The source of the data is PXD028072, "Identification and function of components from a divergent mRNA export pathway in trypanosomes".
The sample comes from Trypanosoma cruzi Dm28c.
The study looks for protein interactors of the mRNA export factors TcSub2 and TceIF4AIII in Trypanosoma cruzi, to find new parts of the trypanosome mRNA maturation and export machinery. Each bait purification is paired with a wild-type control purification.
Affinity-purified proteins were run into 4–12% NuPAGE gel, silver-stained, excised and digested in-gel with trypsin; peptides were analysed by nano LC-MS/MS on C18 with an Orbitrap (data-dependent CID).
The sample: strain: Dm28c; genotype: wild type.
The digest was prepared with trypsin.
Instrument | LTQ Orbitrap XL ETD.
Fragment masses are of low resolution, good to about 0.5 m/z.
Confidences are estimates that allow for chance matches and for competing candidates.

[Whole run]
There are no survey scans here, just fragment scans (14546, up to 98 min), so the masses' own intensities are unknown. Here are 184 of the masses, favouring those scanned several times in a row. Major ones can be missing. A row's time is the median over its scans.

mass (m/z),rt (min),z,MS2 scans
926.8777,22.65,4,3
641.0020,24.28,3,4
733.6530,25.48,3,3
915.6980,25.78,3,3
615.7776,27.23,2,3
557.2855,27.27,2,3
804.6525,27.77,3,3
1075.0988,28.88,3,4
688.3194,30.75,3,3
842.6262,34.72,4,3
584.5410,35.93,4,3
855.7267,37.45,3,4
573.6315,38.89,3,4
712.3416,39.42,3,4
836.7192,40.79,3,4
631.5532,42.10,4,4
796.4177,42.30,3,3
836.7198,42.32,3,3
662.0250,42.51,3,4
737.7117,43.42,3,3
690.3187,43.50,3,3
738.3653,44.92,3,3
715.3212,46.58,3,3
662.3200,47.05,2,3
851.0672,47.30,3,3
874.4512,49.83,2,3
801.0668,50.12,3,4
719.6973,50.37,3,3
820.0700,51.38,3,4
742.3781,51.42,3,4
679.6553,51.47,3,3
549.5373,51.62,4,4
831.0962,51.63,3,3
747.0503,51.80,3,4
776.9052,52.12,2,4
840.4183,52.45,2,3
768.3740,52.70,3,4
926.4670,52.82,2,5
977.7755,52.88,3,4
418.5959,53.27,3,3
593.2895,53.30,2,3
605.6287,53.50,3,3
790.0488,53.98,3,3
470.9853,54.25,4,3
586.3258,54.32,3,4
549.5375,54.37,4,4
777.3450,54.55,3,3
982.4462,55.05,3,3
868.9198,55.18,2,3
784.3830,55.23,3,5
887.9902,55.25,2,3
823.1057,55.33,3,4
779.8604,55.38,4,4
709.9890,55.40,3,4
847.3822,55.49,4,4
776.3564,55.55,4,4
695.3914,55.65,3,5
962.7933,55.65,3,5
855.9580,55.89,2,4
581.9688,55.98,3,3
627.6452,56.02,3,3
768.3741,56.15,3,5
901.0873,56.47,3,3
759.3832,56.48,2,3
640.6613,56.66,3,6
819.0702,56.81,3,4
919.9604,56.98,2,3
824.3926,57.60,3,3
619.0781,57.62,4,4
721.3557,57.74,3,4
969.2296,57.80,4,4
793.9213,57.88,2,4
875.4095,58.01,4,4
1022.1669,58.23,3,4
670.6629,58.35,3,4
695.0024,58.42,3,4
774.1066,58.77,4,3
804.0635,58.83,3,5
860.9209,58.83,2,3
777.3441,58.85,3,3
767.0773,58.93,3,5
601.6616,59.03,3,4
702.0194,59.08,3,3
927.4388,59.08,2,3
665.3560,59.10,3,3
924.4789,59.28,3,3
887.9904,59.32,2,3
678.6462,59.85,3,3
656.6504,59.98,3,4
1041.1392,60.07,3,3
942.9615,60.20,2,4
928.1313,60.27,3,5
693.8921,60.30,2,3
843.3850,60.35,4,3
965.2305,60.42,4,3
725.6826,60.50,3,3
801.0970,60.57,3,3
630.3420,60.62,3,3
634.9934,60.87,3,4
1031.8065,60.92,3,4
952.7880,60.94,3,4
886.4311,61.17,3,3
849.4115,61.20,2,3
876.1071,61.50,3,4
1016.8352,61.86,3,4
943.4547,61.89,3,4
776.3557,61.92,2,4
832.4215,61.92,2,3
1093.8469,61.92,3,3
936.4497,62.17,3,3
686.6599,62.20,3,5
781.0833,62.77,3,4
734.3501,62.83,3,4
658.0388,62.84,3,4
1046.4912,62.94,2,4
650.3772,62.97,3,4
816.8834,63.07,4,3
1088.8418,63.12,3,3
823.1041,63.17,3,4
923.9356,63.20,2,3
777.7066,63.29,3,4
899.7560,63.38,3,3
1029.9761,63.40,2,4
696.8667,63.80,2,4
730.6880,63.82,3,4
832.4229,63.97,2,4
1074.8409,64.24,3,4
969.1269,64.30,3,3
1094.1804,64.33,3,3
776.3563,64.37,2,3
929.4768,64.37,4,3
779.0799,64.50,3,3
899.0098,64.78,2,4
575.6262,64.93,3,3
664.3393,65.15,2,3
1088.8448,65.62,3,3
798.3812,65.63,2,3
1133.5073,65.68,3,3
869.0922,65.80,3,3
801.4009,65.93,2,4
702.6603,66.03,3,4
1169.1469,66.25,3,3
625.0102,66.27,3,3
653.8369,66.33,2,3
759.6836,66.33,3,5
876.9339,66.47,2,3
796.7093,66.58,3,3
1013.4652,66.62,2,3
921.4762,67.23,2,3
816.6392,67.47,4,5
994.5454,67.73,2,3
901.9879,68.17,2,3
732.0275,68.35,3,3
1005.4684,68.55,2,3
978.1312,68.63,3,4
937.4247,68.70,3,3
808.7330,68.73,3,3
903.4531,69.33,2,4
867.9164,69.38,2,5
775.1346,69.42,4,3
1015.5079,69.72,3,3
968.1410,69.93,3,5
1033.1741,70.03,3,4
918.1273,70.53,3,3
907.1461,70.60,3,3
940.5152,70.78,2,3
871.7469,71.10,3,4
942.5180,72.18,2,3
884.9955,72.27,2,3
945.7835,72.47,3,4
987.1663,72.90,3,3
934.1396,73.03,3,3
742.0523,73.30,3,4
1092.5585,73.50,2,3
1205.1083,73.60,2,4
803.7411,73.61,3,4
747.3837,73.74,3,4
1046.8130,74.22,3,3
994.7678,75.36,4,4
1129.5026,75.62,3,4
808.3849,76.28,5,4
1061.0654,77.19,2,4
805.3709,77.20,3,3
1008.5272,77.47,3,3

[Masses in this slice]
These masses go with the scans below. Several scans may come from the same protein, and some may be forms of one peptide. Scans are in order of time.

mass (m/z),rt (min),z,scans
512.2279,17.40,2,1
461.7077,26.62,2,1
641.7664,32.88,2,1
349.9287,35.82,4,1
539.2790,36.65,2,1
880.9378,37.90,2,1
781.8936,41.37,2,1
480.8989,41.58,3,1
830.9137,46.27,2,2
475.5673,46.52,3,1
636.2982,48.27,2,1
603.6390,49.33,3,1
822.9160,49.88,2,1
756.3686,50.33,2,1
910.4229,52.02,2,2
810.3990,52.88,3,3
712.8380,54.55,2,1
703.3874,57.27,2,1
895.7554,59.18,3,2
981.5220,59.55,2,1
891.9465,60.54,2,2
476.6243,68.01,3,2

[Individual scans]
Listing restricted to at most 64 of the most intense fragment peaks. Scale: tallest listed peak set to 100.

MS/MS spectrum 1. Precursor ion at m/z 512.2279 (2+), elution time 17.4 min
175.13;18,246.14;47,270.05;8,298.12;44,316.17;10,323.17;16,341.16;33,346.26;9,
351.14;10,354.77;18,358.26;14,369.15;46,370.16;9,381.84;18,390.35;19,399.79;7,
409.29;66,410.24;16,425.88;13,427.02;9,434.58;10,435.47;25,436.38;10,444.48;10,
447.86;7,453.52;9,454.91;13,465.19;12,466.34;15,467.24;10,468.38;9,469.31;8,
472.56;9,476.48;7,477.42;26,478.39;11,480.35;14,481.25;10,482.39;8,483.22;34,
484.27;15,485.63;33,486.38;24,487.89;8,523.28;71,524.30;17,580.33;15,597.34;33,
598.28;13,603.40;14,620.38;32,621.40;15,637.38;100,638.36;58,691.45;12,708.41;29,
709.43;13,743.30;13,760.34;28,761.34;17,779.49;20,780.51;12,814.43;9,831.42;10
Likeliest peptide: EDAANNYAR
Estimated confidence: 99%
Protein: Tubulin alpha chain (Q27352)
Identified fragments:
175.13,y1
246.14,y2
298.12,b3-18
316.17,b3
354.77,y6^2
369.15,b4-18
370.16,b4-18 iso1
390.35,y7^2
409.29,y3
410.24,y3 iso1
447.86,y8^2
483.22,b5-18
523.28,y4
524.30,y4 iso1
620.38,y5-17
621.40,y5-17 iso1
637.38,y5
708.41,y6
709.43,y6 iso1
760.34,b7-18
779.49,y7
780.51,y7 iso1
831.42,b8-18

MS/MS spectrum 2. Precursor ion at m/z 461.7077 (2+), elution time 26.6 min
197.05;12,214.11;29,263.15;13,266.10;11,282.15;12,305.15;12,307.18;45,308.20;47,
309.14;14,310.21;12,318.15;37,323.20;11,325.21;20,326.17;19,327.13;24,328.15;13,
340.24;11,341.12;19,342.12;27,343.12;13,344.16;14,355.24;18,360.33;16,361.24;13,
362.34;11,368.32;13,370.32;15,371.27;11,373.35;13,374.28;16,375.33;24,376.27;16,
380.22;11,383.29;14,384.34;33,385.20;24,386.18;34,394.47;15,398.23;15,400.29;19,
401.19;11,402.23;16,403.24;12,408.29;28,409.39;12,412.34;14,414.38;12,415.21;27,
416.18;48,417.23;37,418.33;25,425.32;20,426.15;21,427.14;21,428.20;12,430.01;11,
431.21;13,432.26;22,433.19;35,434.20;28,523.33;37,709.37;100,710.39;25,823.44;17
Likeliest peptide: VNWDTC(cam)K
Estimated confidence: 95%
Protein: Putative amastin (C3747_89g143, A0A2V2WK08)
Identified fragments:
214.11,b2
307.18,y2
355.24,y5^2
383.29,b3-17
400.29,b3
408.29,y3
412.34,y6^2
523.33,y4
709.37,y5
710.39,y5 iso1
823.44,y6

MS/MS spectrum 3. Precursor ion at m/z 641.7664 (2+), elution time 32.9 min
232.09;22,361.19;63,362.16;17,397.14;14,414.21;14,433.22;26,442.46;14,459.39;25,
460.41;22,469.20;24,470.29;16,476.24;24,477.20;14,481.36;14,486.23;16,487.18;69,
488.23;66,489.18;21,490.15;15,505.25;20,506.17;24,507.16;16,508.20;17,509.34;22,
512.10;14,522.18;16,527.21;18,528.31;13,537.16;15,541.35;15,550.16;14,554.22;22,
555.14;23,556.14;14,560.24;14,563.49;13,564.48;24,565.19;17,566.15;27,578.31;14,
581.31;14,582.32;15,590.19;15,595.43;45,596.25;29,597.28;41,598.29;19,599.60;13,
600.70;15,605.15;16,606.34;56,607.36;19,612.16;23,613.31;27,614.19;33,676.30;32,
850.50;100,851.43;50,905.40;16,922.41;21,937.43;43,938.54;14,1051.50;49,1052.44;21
Likeliest peptide: AC(cam)NSPNYDWR
Estimated confidence: 99%
Protein: Putative amastin (C3747_89g143, A0A2V2WK08)
Identified fragments:
232.09,b2
361.19,y2
362.16,y2 iso1
433.22,b4
469.20,y7^2
476.24,y3
606.34,y9^2
850.50,y6
851.43,y6 iso1
922.41,b8
937.43,y7
938.54,y7 iso1
1051.50,y8
1052.44,y8 iso1

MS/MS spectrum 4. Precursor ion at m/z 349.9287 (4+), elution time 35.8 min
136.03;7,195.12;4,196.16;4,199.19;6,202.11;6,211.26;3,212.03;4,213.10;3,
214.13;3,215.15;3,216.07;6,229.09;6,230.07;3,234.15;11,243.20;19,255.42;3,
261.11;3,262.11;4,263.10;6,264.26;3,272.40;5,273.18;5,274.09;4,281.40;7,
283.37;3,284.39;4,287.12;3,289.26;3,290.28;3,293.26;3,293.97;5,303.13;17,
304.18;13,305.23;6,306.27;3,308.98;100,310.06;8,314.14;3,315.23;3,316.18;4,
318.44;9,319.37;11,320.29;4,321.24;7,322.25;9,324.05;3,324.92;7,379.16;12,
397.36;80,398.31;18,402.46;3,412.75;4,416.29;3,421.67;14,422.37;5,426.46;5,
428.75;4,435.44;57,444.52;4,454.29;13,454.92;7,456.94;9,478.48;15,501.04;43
Likeliest peptide: IDHKFDLMYSK
Estimated confidence: 98%
Protein: Tubulin alpha chain (Q27352)
Identified fragments:
136.03,imm(Y)
229.09,b2
234.15,y2
397.36,y3
398.31,y3 iso1
435.44,b7^2
501.04,b8^2

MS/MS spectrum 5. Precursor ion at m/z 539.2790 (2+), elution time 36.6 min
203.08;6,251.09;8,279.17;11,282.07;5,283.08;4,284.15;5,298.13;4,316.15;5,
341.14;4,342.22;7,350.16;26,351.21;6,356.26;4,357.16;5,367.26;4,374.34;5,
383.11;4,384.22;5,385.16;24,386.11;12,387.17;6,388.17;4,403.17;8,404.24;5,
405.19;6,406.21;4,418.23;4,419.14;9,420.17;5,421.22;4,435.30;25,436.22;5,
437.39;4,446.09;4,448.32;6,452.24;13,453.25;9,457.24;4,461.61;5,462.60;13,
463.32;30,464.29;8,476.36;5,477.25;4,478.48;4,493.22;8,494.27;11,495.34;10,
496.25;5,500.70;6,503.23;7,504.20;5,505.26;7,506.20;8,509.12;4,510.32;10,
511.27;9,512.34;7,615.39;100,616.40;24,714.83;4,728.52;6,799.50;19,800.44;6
Likeliest peptide: FMAIPQQSR
Estimated confidence: 90%
Protein: Enoyl-CoA delta isomerase 1, mitochondrial (TCDM_10529, V5B2L9)
Identified fragments:
251.09,a2
279.17,b2
350.16,b3
351.21,b3 iso1
435.30,a4
463.32,b4
464.29,b4 iso1
615.39,y5
616.40,y5 iso1
728.52,y6
799.50,y7
800.44,y7 iso1

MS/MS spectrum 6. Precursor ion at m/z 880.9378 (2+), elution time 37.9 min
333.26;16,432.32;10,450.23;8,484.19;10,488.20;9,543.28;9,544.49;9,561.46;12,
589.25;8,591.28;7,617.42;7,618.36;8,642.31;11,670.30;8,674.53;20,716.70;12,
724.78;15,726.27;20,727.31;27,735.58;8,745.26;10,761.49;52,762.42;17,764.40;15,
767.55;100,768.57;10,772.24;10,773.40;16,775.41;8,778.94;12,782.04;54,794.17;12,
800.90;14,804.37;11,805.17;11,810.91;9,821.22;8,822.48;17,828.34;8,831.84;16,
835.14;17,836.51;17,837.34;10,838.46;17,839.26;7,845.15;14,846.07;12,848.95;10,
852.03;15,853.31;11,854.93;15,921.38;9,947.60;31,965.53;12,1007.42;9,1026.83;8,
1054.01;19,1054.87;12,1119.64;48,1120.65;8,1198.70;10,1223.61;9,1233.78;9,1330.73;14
Likeliest peptide: VVGGTNNGDSVSLEVEGK
Estimated confidence: 99%
Protein: Dihydrolipoyl dehydrogenase (LPD, P90597)
Identified fragments:
333.26,y3
432.32,y4
561.46,y5
617.42,y12^2
642.31,b7
674.53,y6 or y13^2
761.49,y7
762.42,y7 iso1
782.04,y16^2
947.60,y9
1119.64,y11
1120.65,y11 iso1
1233.78,y12
1330.73,y13-17

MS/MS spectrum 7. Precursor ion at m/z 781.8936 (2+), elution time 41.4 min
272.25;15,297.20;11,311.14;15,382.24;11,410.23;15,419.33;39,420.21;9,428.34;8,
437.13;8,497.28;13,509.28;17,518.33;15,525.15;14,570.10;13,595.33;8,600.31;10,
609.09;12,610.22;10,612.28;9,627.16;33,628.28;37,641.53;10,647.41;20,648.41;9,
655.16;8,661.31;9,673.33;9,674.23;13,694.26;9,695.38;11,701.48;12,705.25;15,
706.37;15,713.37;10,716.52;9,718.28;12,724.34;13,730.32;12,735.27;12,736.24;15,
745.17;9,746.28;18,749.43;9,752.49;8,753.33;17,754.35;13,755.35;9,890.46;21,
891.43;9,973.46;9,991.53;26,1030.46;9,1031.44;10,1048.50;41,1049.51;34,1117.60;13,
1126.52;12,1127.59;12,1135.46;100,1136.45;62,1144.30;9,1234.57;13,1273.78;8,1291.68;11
Likeliest peptide: LGGTVSGTNEEVFPR
Estimated confidence: 99%
Protein: EF-hand domain-containing protein (TCDM_00671, V5DT33)
Identified fragments:
272.25,y2
311.14,b4-18
410.23,b5-18
419.33,y3
420.21,y3 iso1
428.34,b5
497.28,b6-18
518.33,y4
647.41,y5
648.41,y5 iso1
673.33,b8
890.46,y7
891.43,y7 iso1
973.46,y8-18
991.53,y8
1030.46,y9-18
1048.50,y9
1049.51,y9 iso1
1126.52,b12-18
1135.46,y10
1136.45,y10 iso1
1234.57,y11
1291.68,b13

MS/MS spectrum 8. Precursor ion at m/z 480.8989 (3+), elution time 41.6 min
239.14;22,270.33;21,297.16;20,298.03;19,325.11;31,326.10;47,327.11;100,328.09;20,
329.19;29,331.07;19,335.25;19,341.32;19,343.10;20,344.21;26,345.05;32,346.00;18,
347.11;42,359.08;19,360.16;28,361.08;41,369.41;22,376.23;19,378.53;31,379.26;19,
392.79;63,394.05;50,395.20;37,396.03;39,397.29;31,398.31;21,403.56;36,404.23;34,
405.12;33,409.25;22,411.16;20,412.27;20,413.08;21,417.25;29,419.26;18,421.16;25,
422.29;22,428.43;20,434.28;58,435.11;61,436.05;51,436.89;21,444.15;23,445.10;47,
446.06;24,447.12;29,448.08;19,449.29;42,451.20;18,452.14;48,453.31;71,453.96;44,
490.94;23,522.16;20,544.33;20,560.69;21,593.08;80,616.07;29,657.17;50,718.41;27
Likeliest peptide: (fo)-IDHKFDLM(ox)YSK
Estimated confidence: 75%
Protein: Tubulin alpha chain (Q27352), if the peptide is right
Identified fragments:
329.19,y5^2
335.25,b5^2
392.79,b6^2
394.05,b3
397.29,y3
449.29,b7^2
522.16,b4
544.33,y4
593.08,y9^2
657.17,y5

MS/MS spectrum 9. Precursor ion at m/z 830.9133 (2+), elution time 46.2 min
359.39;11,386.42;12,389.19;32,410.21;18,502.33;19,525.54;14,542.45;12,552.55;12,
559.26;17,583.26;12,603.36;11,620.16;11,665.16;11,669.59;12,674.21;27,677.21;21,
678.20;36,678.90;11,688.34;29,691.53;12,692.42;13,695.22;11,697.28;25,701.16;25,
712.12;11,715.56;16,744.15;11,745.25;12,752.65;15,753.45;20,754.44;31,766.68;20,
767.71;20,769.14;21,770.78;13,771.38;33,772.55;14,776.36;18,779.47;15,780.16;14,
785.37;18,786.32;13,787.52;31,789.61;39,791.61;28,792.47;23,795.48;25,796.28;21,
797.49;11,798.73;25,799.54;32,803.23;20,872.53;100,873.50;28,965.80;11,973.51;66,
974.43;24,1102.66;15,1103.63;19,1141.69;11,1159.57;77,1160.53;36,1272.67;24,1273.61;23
Likeliest peptide: M(ox)LQLGETPTADEALR
Estimated confidence: 99%
Protein: Enoyl-CoA delta isomerase 1, mitochondrial (TCDM_10529, V5B2L9)
Identified fragments:
359.39,y3
389.19,b3
502.33,b4
559.26,b5
603.36,y5
688.34,b6
771.38,b7-18
772.55,b7-18 iso1
872.53,y8
873.50,y8 iso1
973.51,y9
974.43,y9 iso1
1102.66,y10
1159.57,y11
1160.53,y11 iso1
1272.67,y12
1273.61,y12 iso1

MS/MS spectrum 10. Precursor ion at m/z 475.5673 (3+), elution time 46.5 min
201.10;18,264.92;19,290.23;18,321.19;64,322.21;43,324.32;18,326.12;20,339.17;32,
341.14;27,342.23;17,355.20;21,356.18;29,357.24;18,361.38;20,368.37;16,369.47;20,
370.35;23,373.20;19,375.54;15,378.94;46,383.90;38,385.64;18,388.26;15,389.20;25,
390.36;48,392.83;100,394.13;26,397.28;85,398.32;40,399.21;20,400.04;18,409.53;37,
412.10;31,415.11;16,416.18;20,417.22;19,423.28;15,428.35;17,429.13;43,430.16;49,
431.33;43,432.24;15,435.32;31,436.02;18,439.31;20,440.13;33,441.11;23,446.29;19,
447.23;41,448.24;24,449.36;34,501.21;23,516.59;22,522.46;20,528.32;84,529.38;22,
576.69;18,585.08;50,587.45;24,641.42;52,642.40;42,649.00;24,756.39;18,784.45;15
Likeliest peptide: (fo)-IDHKFDLMYSK
Estimated confidence: 75%
Protein: Tubulin alpha chain (Q27352), if the peptide is right
Identified fragments:
264.92,y4^2
321.19,y5^2
378.94,y6^2
390.36,y9^3
392.83,b6^2
394.13,b3
397.28,y3
449.36,b7^2
516.59,y8^2
522.46,b4
528.32,y4
529.38,y4 iso1
585.08,y9^2
641.42,y5
756.39,y6
784.45,b6

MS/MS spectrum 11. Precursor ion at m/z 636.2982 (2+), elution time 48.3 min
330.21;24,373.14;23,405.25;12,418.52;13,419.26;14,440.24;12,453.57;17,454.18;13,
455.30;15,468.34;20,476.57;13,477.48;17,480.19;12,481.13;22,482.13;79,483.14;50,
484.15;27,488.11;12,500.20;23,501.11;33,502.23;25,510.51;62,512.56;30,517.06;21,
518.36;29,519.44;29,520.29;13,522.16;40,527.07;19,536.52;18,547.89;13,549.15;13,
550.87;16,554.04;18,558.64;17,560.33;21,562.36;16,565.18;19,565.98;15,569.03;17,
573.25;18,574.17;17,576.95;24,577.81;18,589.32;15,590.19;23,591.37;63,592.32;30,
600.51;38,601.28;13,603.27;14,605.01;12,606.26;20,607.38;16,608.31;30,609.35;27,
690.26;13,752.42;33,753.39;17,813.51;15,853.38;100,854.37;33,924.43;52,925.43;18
Likeliest peptide: FSLATDDERFA
Estimated confidence: 99%
Protein: EF-hand domain-containing protein (TCDM_00671, V5DT33)
Identified fragments:
330.21,b3-18
419.26,b4
519.44,y9^2
522.16,y4
752.42,y6
753.39,y6 iso1
853.38,y7
854.37,y7 iso1
924.43,y8
925.43,y8 iso1

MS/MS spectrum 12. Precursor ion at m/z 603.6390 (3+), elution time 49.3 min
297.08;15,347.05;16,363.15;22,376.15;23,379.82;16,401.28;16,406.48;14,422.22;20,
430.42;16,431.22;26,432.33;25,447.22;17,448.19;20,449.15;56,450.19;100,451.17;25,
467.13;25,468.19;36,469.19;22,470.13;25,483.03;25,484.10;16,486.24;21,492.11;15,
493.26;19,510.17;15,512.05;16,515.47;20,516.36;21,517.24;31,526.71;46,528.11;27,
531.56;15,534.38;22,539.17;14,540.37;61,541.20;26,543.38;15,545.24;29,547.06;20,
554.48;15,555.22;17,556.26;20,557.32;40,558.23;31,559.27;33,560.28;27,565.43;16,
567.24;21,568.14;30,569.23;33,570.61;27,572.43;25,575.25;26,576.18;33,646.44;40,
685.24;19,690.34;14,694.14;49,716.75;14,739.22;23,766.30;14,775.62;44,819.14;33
Likeliest peptide: DGSYSRPADTLSEVLAK
Estimated confidence: 75%
Protein: EF-hand domain-containing protein (TCDM_00671, V5DT33), if the peptide is right
Identified fragments:
430.42,y4
510.17,b5
559.27,y5
572.43,y11^2
646.44,y6
690.34,b13^2
694.14,y13^2
775.62,y14^2
819.14,y15^2

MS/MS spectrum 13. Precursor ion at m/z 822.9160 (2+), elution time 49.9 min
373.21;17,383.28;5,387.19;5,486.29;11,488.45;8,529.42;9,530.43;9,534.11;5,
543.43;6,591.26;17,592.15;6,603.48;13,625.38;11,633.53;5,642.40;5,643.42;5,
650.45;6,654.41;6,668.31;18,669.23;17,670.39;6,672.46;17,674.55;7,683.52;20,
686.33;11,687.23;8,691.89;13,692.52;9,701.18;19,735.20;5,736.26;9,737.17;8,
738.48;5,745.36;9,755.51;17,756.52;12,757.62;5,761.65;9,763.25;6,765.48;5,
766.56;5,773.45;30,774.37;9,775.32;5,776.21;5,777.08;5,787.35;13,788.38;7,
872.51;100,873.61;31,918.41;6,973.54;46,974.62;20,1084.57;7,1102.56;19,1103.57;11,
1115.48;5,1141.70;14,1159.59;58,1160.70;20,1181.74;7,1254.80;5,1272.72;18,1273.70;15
Against scan 9, this peptide measures about 15.99 Da lighter. The peaks in common include scan 9's y5, y8, y9, y10, y11 and y12. Moved by the same mass: scan 9's b3 to 373.21, b4 to 486.29, b5 to 543.43, b6 to 672.46.
Likeliest peptide: MLQLGETPTADEALR
Estimated confidence: 99%
Protein: Enoyl-CoA delta isomerase 1, mitochondrial (TCDM_10529, V5B2L9)
Identified fragments:
373.21,b3
486.29,b4
488.45,y4
543.43,b5
603.48,y5
654.41,b6-18
672.46,b6
701.18,y13^2
755.51,b7-18
773.45,b7
774.37,b7 iso1
872.51,y8
873.61,y8 iso1
973.54,y9
974.62,y9 iso1
1084.57,y10-18
1102.56,y10
1103.57,y10 iso1
1141.70,y11-18
1159.59,y11
1160.70,y11 iso1
1254.80,y12-18
1272.72,y12
1273.70,y12 iso1

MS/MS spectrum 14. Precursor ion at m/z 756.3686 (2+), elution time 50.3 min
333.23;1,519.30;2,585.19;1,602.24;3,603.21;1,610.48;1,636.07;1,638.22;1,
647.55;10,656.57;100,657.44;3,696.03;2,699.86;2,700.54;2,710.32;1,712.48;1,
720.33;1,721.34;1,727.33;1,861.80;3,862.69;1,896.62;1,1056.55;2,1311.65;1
Likeliest peptide: LSPGTC(cam)YTLWGTR
Estimated confidence: 95%
Protein: Putative amastin (C3747_89g143, A0A2V2WK08)
Identified fragments:
333.23,y3
519.30,y4
647.55,y11-18^2
656.57,y11^2
1056.55,y8

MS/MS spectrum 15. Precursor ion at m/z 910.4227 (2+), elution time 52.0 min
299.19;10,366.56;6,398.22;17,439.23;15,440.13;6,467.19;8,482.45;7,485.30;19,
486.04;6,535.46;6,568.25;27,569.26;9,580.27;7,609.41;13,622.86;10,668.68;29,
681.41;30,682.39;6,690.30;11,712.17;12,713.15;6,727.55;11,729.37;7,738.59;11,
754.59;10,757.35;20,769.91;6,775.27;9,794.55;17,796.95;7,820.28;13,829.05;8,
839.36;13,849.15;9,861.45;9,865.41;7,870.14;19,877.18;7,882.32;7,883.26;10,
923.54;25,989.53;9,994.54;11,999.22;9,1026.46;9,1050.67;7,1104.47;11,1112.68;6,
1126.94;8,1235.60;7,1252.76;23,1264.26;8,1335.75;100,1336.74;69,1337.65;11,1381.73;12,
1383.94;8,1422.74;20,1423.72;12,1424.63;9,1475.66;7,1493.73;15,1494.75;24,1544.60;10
Likeliest peptide: YYASPEDAELIEYTR
Estimated confidence: 99%
Protein: EF-hand domain-containing protein (TCDM_00671, V5DT33)
Identified fragments:
299.19,a2
398.22,b3
439.23,y3
467.19,b4-18
485.30,b4
568.25,y4
569.26,y4 iso1
668.68,y11^2
681.41,y5
682.39,y5 iso1
712.17,y12^2
738.59,y13-18^2
794.55,y6
829.05,y14^2
923.54,y7
994.54,y8
1026.46,b9
1235.60,b11-17
1252.76,b11
1335.75,y11
1336.74,y11 iso1
1381.73,b12
1422.74,y12
1423.72,y12 iso1
1475.66,y13-18
1493.73,y13
1544.60,b13

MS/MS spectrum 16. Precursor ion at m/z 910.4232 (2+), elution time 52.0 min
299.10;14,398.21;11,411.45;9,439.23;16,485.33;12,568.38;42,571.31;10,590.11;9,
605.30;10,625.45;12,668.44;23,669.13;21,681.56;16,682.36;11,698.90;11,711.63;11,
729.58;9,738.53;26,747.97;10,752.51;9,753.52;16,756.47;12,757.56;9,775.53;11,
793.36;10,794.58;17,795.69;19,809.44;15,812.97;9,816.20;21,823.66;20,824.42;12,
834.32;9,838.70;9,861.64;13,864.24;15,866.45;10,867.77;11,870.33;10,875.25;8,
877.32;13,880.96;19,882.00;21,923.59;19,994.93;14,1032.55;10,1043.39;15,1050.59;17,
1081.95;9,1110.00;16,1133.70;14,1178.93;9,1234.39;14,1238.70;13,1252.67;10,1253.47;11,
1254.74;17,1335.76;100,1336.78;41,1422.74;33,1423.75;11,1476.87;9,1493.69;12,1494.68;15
The same precursor as scan 15 and at about the same time. Recurring here: that scan's y4, y5, y6, y7, y11, y11^2, y12 and y13.
Likeliest peptide: YYASPEDAELIEYTR
Estimated confidence: 99%
Protein: EF-hand domain-containing protein (TCDM_00671, V5DT33)
Identified fragments:
398.21,b3
439.23,y3
485.33,b4
568.38,y4
668.44,y11^2
681.56,y5
794.58,y6
923.59,y7
1238.70,y10
1252.67,b11
1335.76,y11
1336.78,y11 iso1
1422.74,y12
1423.75,y12 iso1
1493.69,y13

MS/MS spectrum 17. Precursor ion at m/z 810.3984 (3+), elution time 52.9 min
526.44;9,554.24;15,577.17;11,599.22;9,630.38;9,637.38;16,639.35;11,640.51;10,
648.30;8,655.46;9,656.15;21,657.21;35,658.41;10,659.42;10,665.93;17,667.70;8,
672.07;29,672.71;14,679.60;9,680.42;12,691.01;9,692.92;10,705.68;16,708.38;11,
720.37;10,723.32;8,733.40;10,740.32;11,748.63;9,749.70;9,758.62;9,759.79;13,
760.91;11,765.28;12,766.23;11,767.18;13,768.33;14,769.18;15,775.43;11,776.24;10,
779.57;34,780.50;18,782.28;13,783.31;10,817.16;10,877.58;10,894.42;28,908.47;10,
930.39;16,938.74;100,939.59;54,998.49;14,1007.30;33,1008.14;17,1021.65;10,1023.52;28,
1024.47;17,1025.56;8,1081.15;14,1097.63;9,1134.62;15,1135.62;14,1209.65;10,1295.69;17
Compared with scan 1, the neutral mass is about 1405.73 Da heavier. Recurring here: scan 1's y5, y6 and y7.
Likeliest peptide: (fo)-QLFHPEQLISGKEDAANNYAR
Estimated confidence: 85%
Protein: Tubulin alpha chain (Q27352)
Identified fragments:
554.24,b4
637.38,y5
648.30,y12^2
708.38,y6
779.57,y7
894.42,y8
908.47,b7
938.74,y17^2
1007.30,y18^2
1021.65,b8
1023.52,y9
1024.47,y9 iso1
1134.62,b9
1135.62,b9 iso1
1295.69,y12

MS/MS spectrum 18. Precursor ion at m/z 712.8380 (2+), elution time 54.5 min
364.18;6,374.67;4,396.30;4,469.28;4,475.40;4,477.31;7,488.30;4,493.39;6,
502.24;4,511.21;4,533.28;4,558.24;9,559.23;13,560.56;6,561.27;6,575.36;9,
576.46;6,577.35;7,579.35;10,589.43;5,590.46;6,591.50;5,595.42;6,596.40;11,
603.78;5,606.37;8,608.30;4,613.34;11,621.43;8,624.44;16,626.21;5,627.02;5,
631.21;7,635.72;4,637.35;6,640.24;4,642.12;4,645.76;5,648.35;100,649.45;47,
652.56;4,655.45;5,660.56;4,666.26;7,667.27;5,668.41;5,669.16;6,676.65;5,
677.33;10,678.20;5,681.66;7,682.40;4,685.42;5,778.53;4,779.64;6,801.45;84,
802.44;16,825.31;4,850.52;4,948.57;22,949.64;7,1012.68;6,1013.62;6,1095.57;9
Likeliest peptide: LSEFFPDGDELR
Estimated confidence: 65%
Protein: EF-hand domain-containing protein (TCDM_00671, V5DT33), if the peptide is right
Identified fragments:
477.31,b4
589.43,y5
596.40,a5
606.37,b5-18
624.44,b5
801.45,y7
802.44,y7 iso1
948.57,y8
949.64,y8 iso1
1095.57,y9

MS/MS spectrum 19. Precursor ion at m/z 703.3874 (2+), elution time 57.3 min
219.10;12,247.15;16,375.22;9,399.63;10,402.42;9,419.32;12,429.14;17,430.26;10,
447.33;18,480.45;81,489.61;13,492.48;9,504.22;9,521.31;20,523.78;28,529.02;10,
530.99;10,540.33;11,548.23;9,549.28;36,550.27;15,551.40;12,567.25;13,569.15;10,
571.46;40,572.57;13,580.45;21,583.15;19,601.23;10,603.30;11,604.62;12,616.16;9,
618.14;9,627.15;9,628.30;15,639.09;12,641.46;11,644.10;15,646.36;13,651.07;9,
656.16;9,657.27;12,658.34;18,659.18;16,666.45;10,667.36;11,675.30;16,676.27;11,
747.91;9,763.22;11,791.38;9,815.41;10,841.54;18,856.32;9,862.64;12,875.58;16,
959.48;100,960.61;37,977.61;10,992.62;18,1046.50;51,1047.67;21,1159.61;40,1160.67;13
Likeliest peptide: FVLSPADTSLLSR
Estimated confidence: 99%
Protein: EF-hand domain-containing protein (TCDM_00671, V5DT33)
Identified fragments:
219.10,a2
247.15,b2
375.22,y3
419.32,a4
429.14,b4-18
447.33,b4
480.45,y9^2
523.78,y10^2
571.46,y11-18^2
580.45,y11^2
658.34,y6-18
791.38,y7
959.48,y9
960.61,y9 iso1
1046.50,y10
1047.67,y10 iso1
1159.61,y11
1160.67,y11 iso1

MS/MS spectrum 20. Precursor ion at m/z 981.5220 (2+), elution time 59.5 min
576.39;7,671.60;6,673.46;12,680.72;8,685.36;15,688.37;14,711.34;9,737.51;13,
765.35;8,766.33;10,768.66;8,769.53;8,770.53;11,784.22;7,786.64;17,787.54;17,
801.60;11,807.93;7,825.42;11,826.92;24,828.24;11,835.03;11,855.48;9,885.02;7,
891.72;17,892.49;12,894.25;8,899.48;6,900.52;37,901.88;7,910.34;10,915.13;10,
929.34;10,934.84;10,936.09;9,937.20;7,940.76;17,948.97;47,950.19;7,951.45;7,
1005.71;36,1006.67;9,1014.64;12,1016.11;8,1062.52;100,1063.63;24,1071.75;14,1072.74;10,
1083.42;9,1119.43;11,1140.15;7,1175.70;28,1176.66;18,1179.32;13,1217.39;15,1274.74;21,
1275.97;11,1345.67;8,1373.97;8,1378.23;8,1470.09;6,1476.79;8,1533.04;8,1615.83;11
Likeliest peptide: NPYDVVVIGGGPGGYVASIK
Estimated confidence: 99%
Protein: Dihydrolipoyl dehydrogenase (LPD, P90597)
Identified fragments:
671.60,b6-17
680.72,y6
688.37,b6
737.51,y7
769.53,b7-18
770.53,b7-17
891.72,y9
900.52,b8
940.76,b9-17
948.97,y10
1005.71,y11
1006.67,y11 iso1
1014.64,b10
1062.52,y12
1063.63,y12 iso1
1071.75,b11
1072.74,b11 iso1
1175.70,y13
1176.66,y13 iso1
1274.74,y14
1373.97,y15
1615.83,b17

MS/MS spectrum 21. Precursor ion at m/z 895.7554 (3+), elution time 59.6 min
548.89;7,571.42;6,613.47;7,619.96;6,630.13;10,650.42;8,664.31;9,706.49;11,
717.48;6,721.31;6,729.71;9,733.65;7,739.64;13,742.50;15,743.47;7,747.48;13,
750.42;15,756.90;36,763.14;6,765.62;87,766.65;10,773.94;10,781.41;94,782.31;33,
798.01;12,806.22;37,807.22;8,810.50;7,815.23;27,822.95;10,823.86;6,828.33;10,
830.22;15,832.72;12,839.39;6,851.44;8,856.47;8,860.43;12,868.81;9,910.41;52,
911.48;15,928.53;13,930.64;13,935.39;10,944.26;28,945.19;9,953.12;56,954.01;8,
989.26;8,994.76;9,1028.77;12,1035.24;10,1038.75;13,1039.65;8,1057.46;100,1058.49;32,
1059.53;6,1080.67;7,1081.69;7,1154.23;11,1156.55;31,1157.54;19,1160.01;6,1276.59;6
Likeliest peptide: AYHEQLSVSEISNAVFEPASM(ox)MTK
Estimated confidence: 60%
Close rivals: AYHEQLSVSEISNAVFEPASMM(ox)TK (prob. 35%)
Protein: Tubulin alpha chain (Q27352)
Identified fragments for the leading candidate:
742.50,b6
743.47,b6 iso1
765.62,b14^2
781.41,y7
782.31,y7 iso1
815.23,b15^2
910.41,y8
928.53,b8
953.12,b17^2
1057.46,y9
1058.49,y9 iso1
1080.67,b20^2
1154.23,b21^2
1156.55,y10

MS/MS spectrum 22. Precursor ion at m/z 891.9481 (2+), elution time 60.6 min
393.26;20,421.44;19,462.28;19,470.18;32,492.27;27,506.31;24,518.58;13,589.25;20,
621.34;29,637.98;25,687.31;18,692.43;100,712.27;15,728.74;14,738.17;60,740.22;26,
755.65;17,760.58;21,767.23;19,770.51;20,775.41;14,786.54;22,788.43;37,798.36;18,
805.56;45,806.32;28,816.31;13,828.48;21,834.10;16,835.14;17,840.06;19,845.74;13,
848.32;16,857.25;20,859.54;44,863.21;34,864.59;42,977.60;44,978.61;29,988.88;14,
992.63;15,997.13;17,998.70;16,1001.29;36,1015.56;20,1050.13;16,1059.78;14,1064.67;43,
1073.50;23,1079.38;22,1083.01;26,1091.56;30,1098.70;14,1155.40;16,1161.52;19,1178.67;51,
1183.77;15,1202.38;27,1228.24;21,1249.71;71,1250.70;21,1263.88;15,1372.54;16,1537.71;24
Likeliest peptide: AVCM(ox)IANSTAIAEVFAR
Estimated confidence: 99%
Protein: Tubulin alpha chain (Q27352)
Identified fragments:
393.26,y3
492.27,y4
506.31,a5
621.34,y5
692.43,y6
755.65,y14^2
788.43,b8-18 or y7-17
805.56,y7
859.54,y8-17
977.60,y9
978.61,y9 iso1
1064.67,y10
1073.50,b11-18
1091.56,b11
1178.67,y11
1249.71,y12
1250.70,y12 iso1
1537.71,b15

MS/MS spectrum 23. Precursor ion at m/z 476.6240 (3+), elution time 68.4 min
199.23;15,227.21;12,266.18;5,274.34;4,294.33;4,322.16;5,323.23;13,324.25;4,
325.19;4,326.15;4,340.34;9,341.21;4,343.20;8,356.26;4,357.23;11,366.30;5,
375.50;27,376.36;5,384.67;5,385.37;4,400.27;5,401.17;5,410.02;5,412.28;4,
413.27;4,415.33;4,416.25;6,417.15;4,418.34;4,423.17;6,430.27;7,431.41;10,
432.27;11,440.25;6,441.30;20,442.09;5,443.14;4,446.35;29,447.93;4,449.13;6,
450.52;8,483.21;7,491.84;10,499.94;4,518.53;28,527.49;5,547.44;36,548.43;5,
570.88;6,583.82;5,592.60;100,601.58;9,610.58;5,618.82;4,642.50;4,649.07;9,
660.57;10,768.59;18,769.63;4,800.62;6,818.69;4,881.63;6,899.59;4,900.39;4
Likeliest peptide: LIGQVVSALTASLR
Estimated confidence: 99%
Protein: Tubulin alpha chain (Q27352)
Identified fragments:
199.23,a2
227.21,b2
340.34,b7-18^2
366.30,y7^2
410.02,y8^2
412.28,b4
441.30,b9^2
446.35,y4
450.52,y9-18^2
491.84,b10^2
518.53,b11-18^2
547.44,y5
548.43,y5 iso1
592.60,y12-18^2 or b6-18
601.58,y12^2
610.58,b6
642.50,y6-18
649.07,y13-18^2
660.57,y6
768.59,b8
769.63,b8 iso1
818.69,y8
881.63,b9

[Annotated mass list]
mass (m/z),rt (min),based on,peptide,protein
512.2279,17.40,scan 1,EDAANNYAR,Tubulin alpha chain (Q27352)
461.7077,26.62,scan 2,VNWDTC(cam)K,Putative amastin (A0A2V2WK08)
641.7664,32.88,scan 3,AC(cam)NSPNYDWR,Putative amastin (A0A2V2WK08)
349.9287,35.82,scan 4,IDHKFDLMYSK,Tubulin alpha chain (Q27352)
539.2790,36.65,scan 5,FMAIPQQSR,"Enoyl-CoA delta isomerase 1, mitochondrial (V5B2L9)"
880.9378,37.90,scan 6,VVGGTNNGDSVSLEVEGK,LPD
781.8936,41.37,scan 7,LGGTVSGTNEEVFPR,EF-hand domain-containing protein (V5DT33)
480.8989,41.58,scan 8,(fo)-IDHKFDLM(ox)YSK (uncertain),"Tubulin alpha chain (Q27352), if the peptide is right"
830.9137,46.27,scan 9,M(ox)LQLGETPTADEALR,"Enoyl-CoA delta isomerase 1, mitochondrial (V5B2L9)"
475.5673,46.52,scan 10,(fo)-IDHKFDLMYSK (uncertain),"Tubulin alpha chain (Q27352), if the peptide is right"
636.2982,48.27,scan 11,FSLATDDERFA,EF-hand domain-containing protein (V5DT33)
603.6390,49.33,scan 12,DGSYSRPADTLSEVLAK (uncertain),"EF-hand domain-containing protein (V5DT33), if the peptide is right"
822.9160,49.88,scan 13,MLQLGETPTADEALR,"Enoyl-CoA delta isomerase 1, mitochondrial (V5B2L9)"
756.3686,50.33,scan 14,LSPGTC(cam)YTLWGTR,Putative amastin (A0A2V2WK08)
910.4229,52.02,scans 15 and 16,YYASPEDAELIEYTR,EF-hand domain-containing protein (V5DT33)
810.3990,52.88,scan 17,(fo)-QLFHPEQLISGKEDAANNYAR,Tubulin alpha chain (Q27352)
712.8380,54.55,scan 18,LSEFFPDGDELR (uncertain),"EF-hand domain-containing protein (V5DT33), if the peptide is right"
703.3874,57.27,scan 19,FVLSPADTSLLSR,EF-hand domain-containing protein (V5DT33)
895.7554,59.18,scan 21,AYHEQLSVSEISNAVFEPASM(ox)MTK (site uncertain),Tubulin alpha chain (Q27352)
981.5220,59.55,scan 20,NPYDVVVIGGGPGGYVASIK,LPD
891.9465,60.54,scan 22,AVCM(ox)IANSTAIAEVFAR,Tubulin alpha chain (Q27352)
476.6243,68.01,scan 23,LIGQVVSALTASLR,Tubulin alpha chain (Q27352)

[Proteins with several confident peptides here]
- Scans 1, 4, 17, 21, 22 and 23: 6 peptides of Tubulin alpha chain (Q27352). These scans cover residues 85-105, 230-243, 281-304 and 374-401 of its 451 residues. Scans 8 and 10 may belong here too.
- Scans 2, 3 and 14: 3 peptides of Putative amastin (C3747_89g143, A0A2V2WK08). These scans cover residues 45-74 of its 178 residues.
- Scans 5, 9 and 13: 2 peptides of Enoyl-CoA delta isomerase 1, mitochondrial (TCDM_10529, V5B2L9). These scans cover residues 289-303 and 327-335 of its 390 residues.
- Scans 6 and 20: 2 peptides of Dihydrolipoyl dehydrogenase (LPD, P90597). These scans cover residues 10-29 and 248-265 of its 477 residues.
- Scans 7, 11, 15, 16 and 19: 4 peptides of EF-hand domain-containing protein (TCDM_00671, V5DT33). These scans cover residues 298-312, 659-686 and 959-969 of its 969 residues. Scans 12 and 18 may belong here too.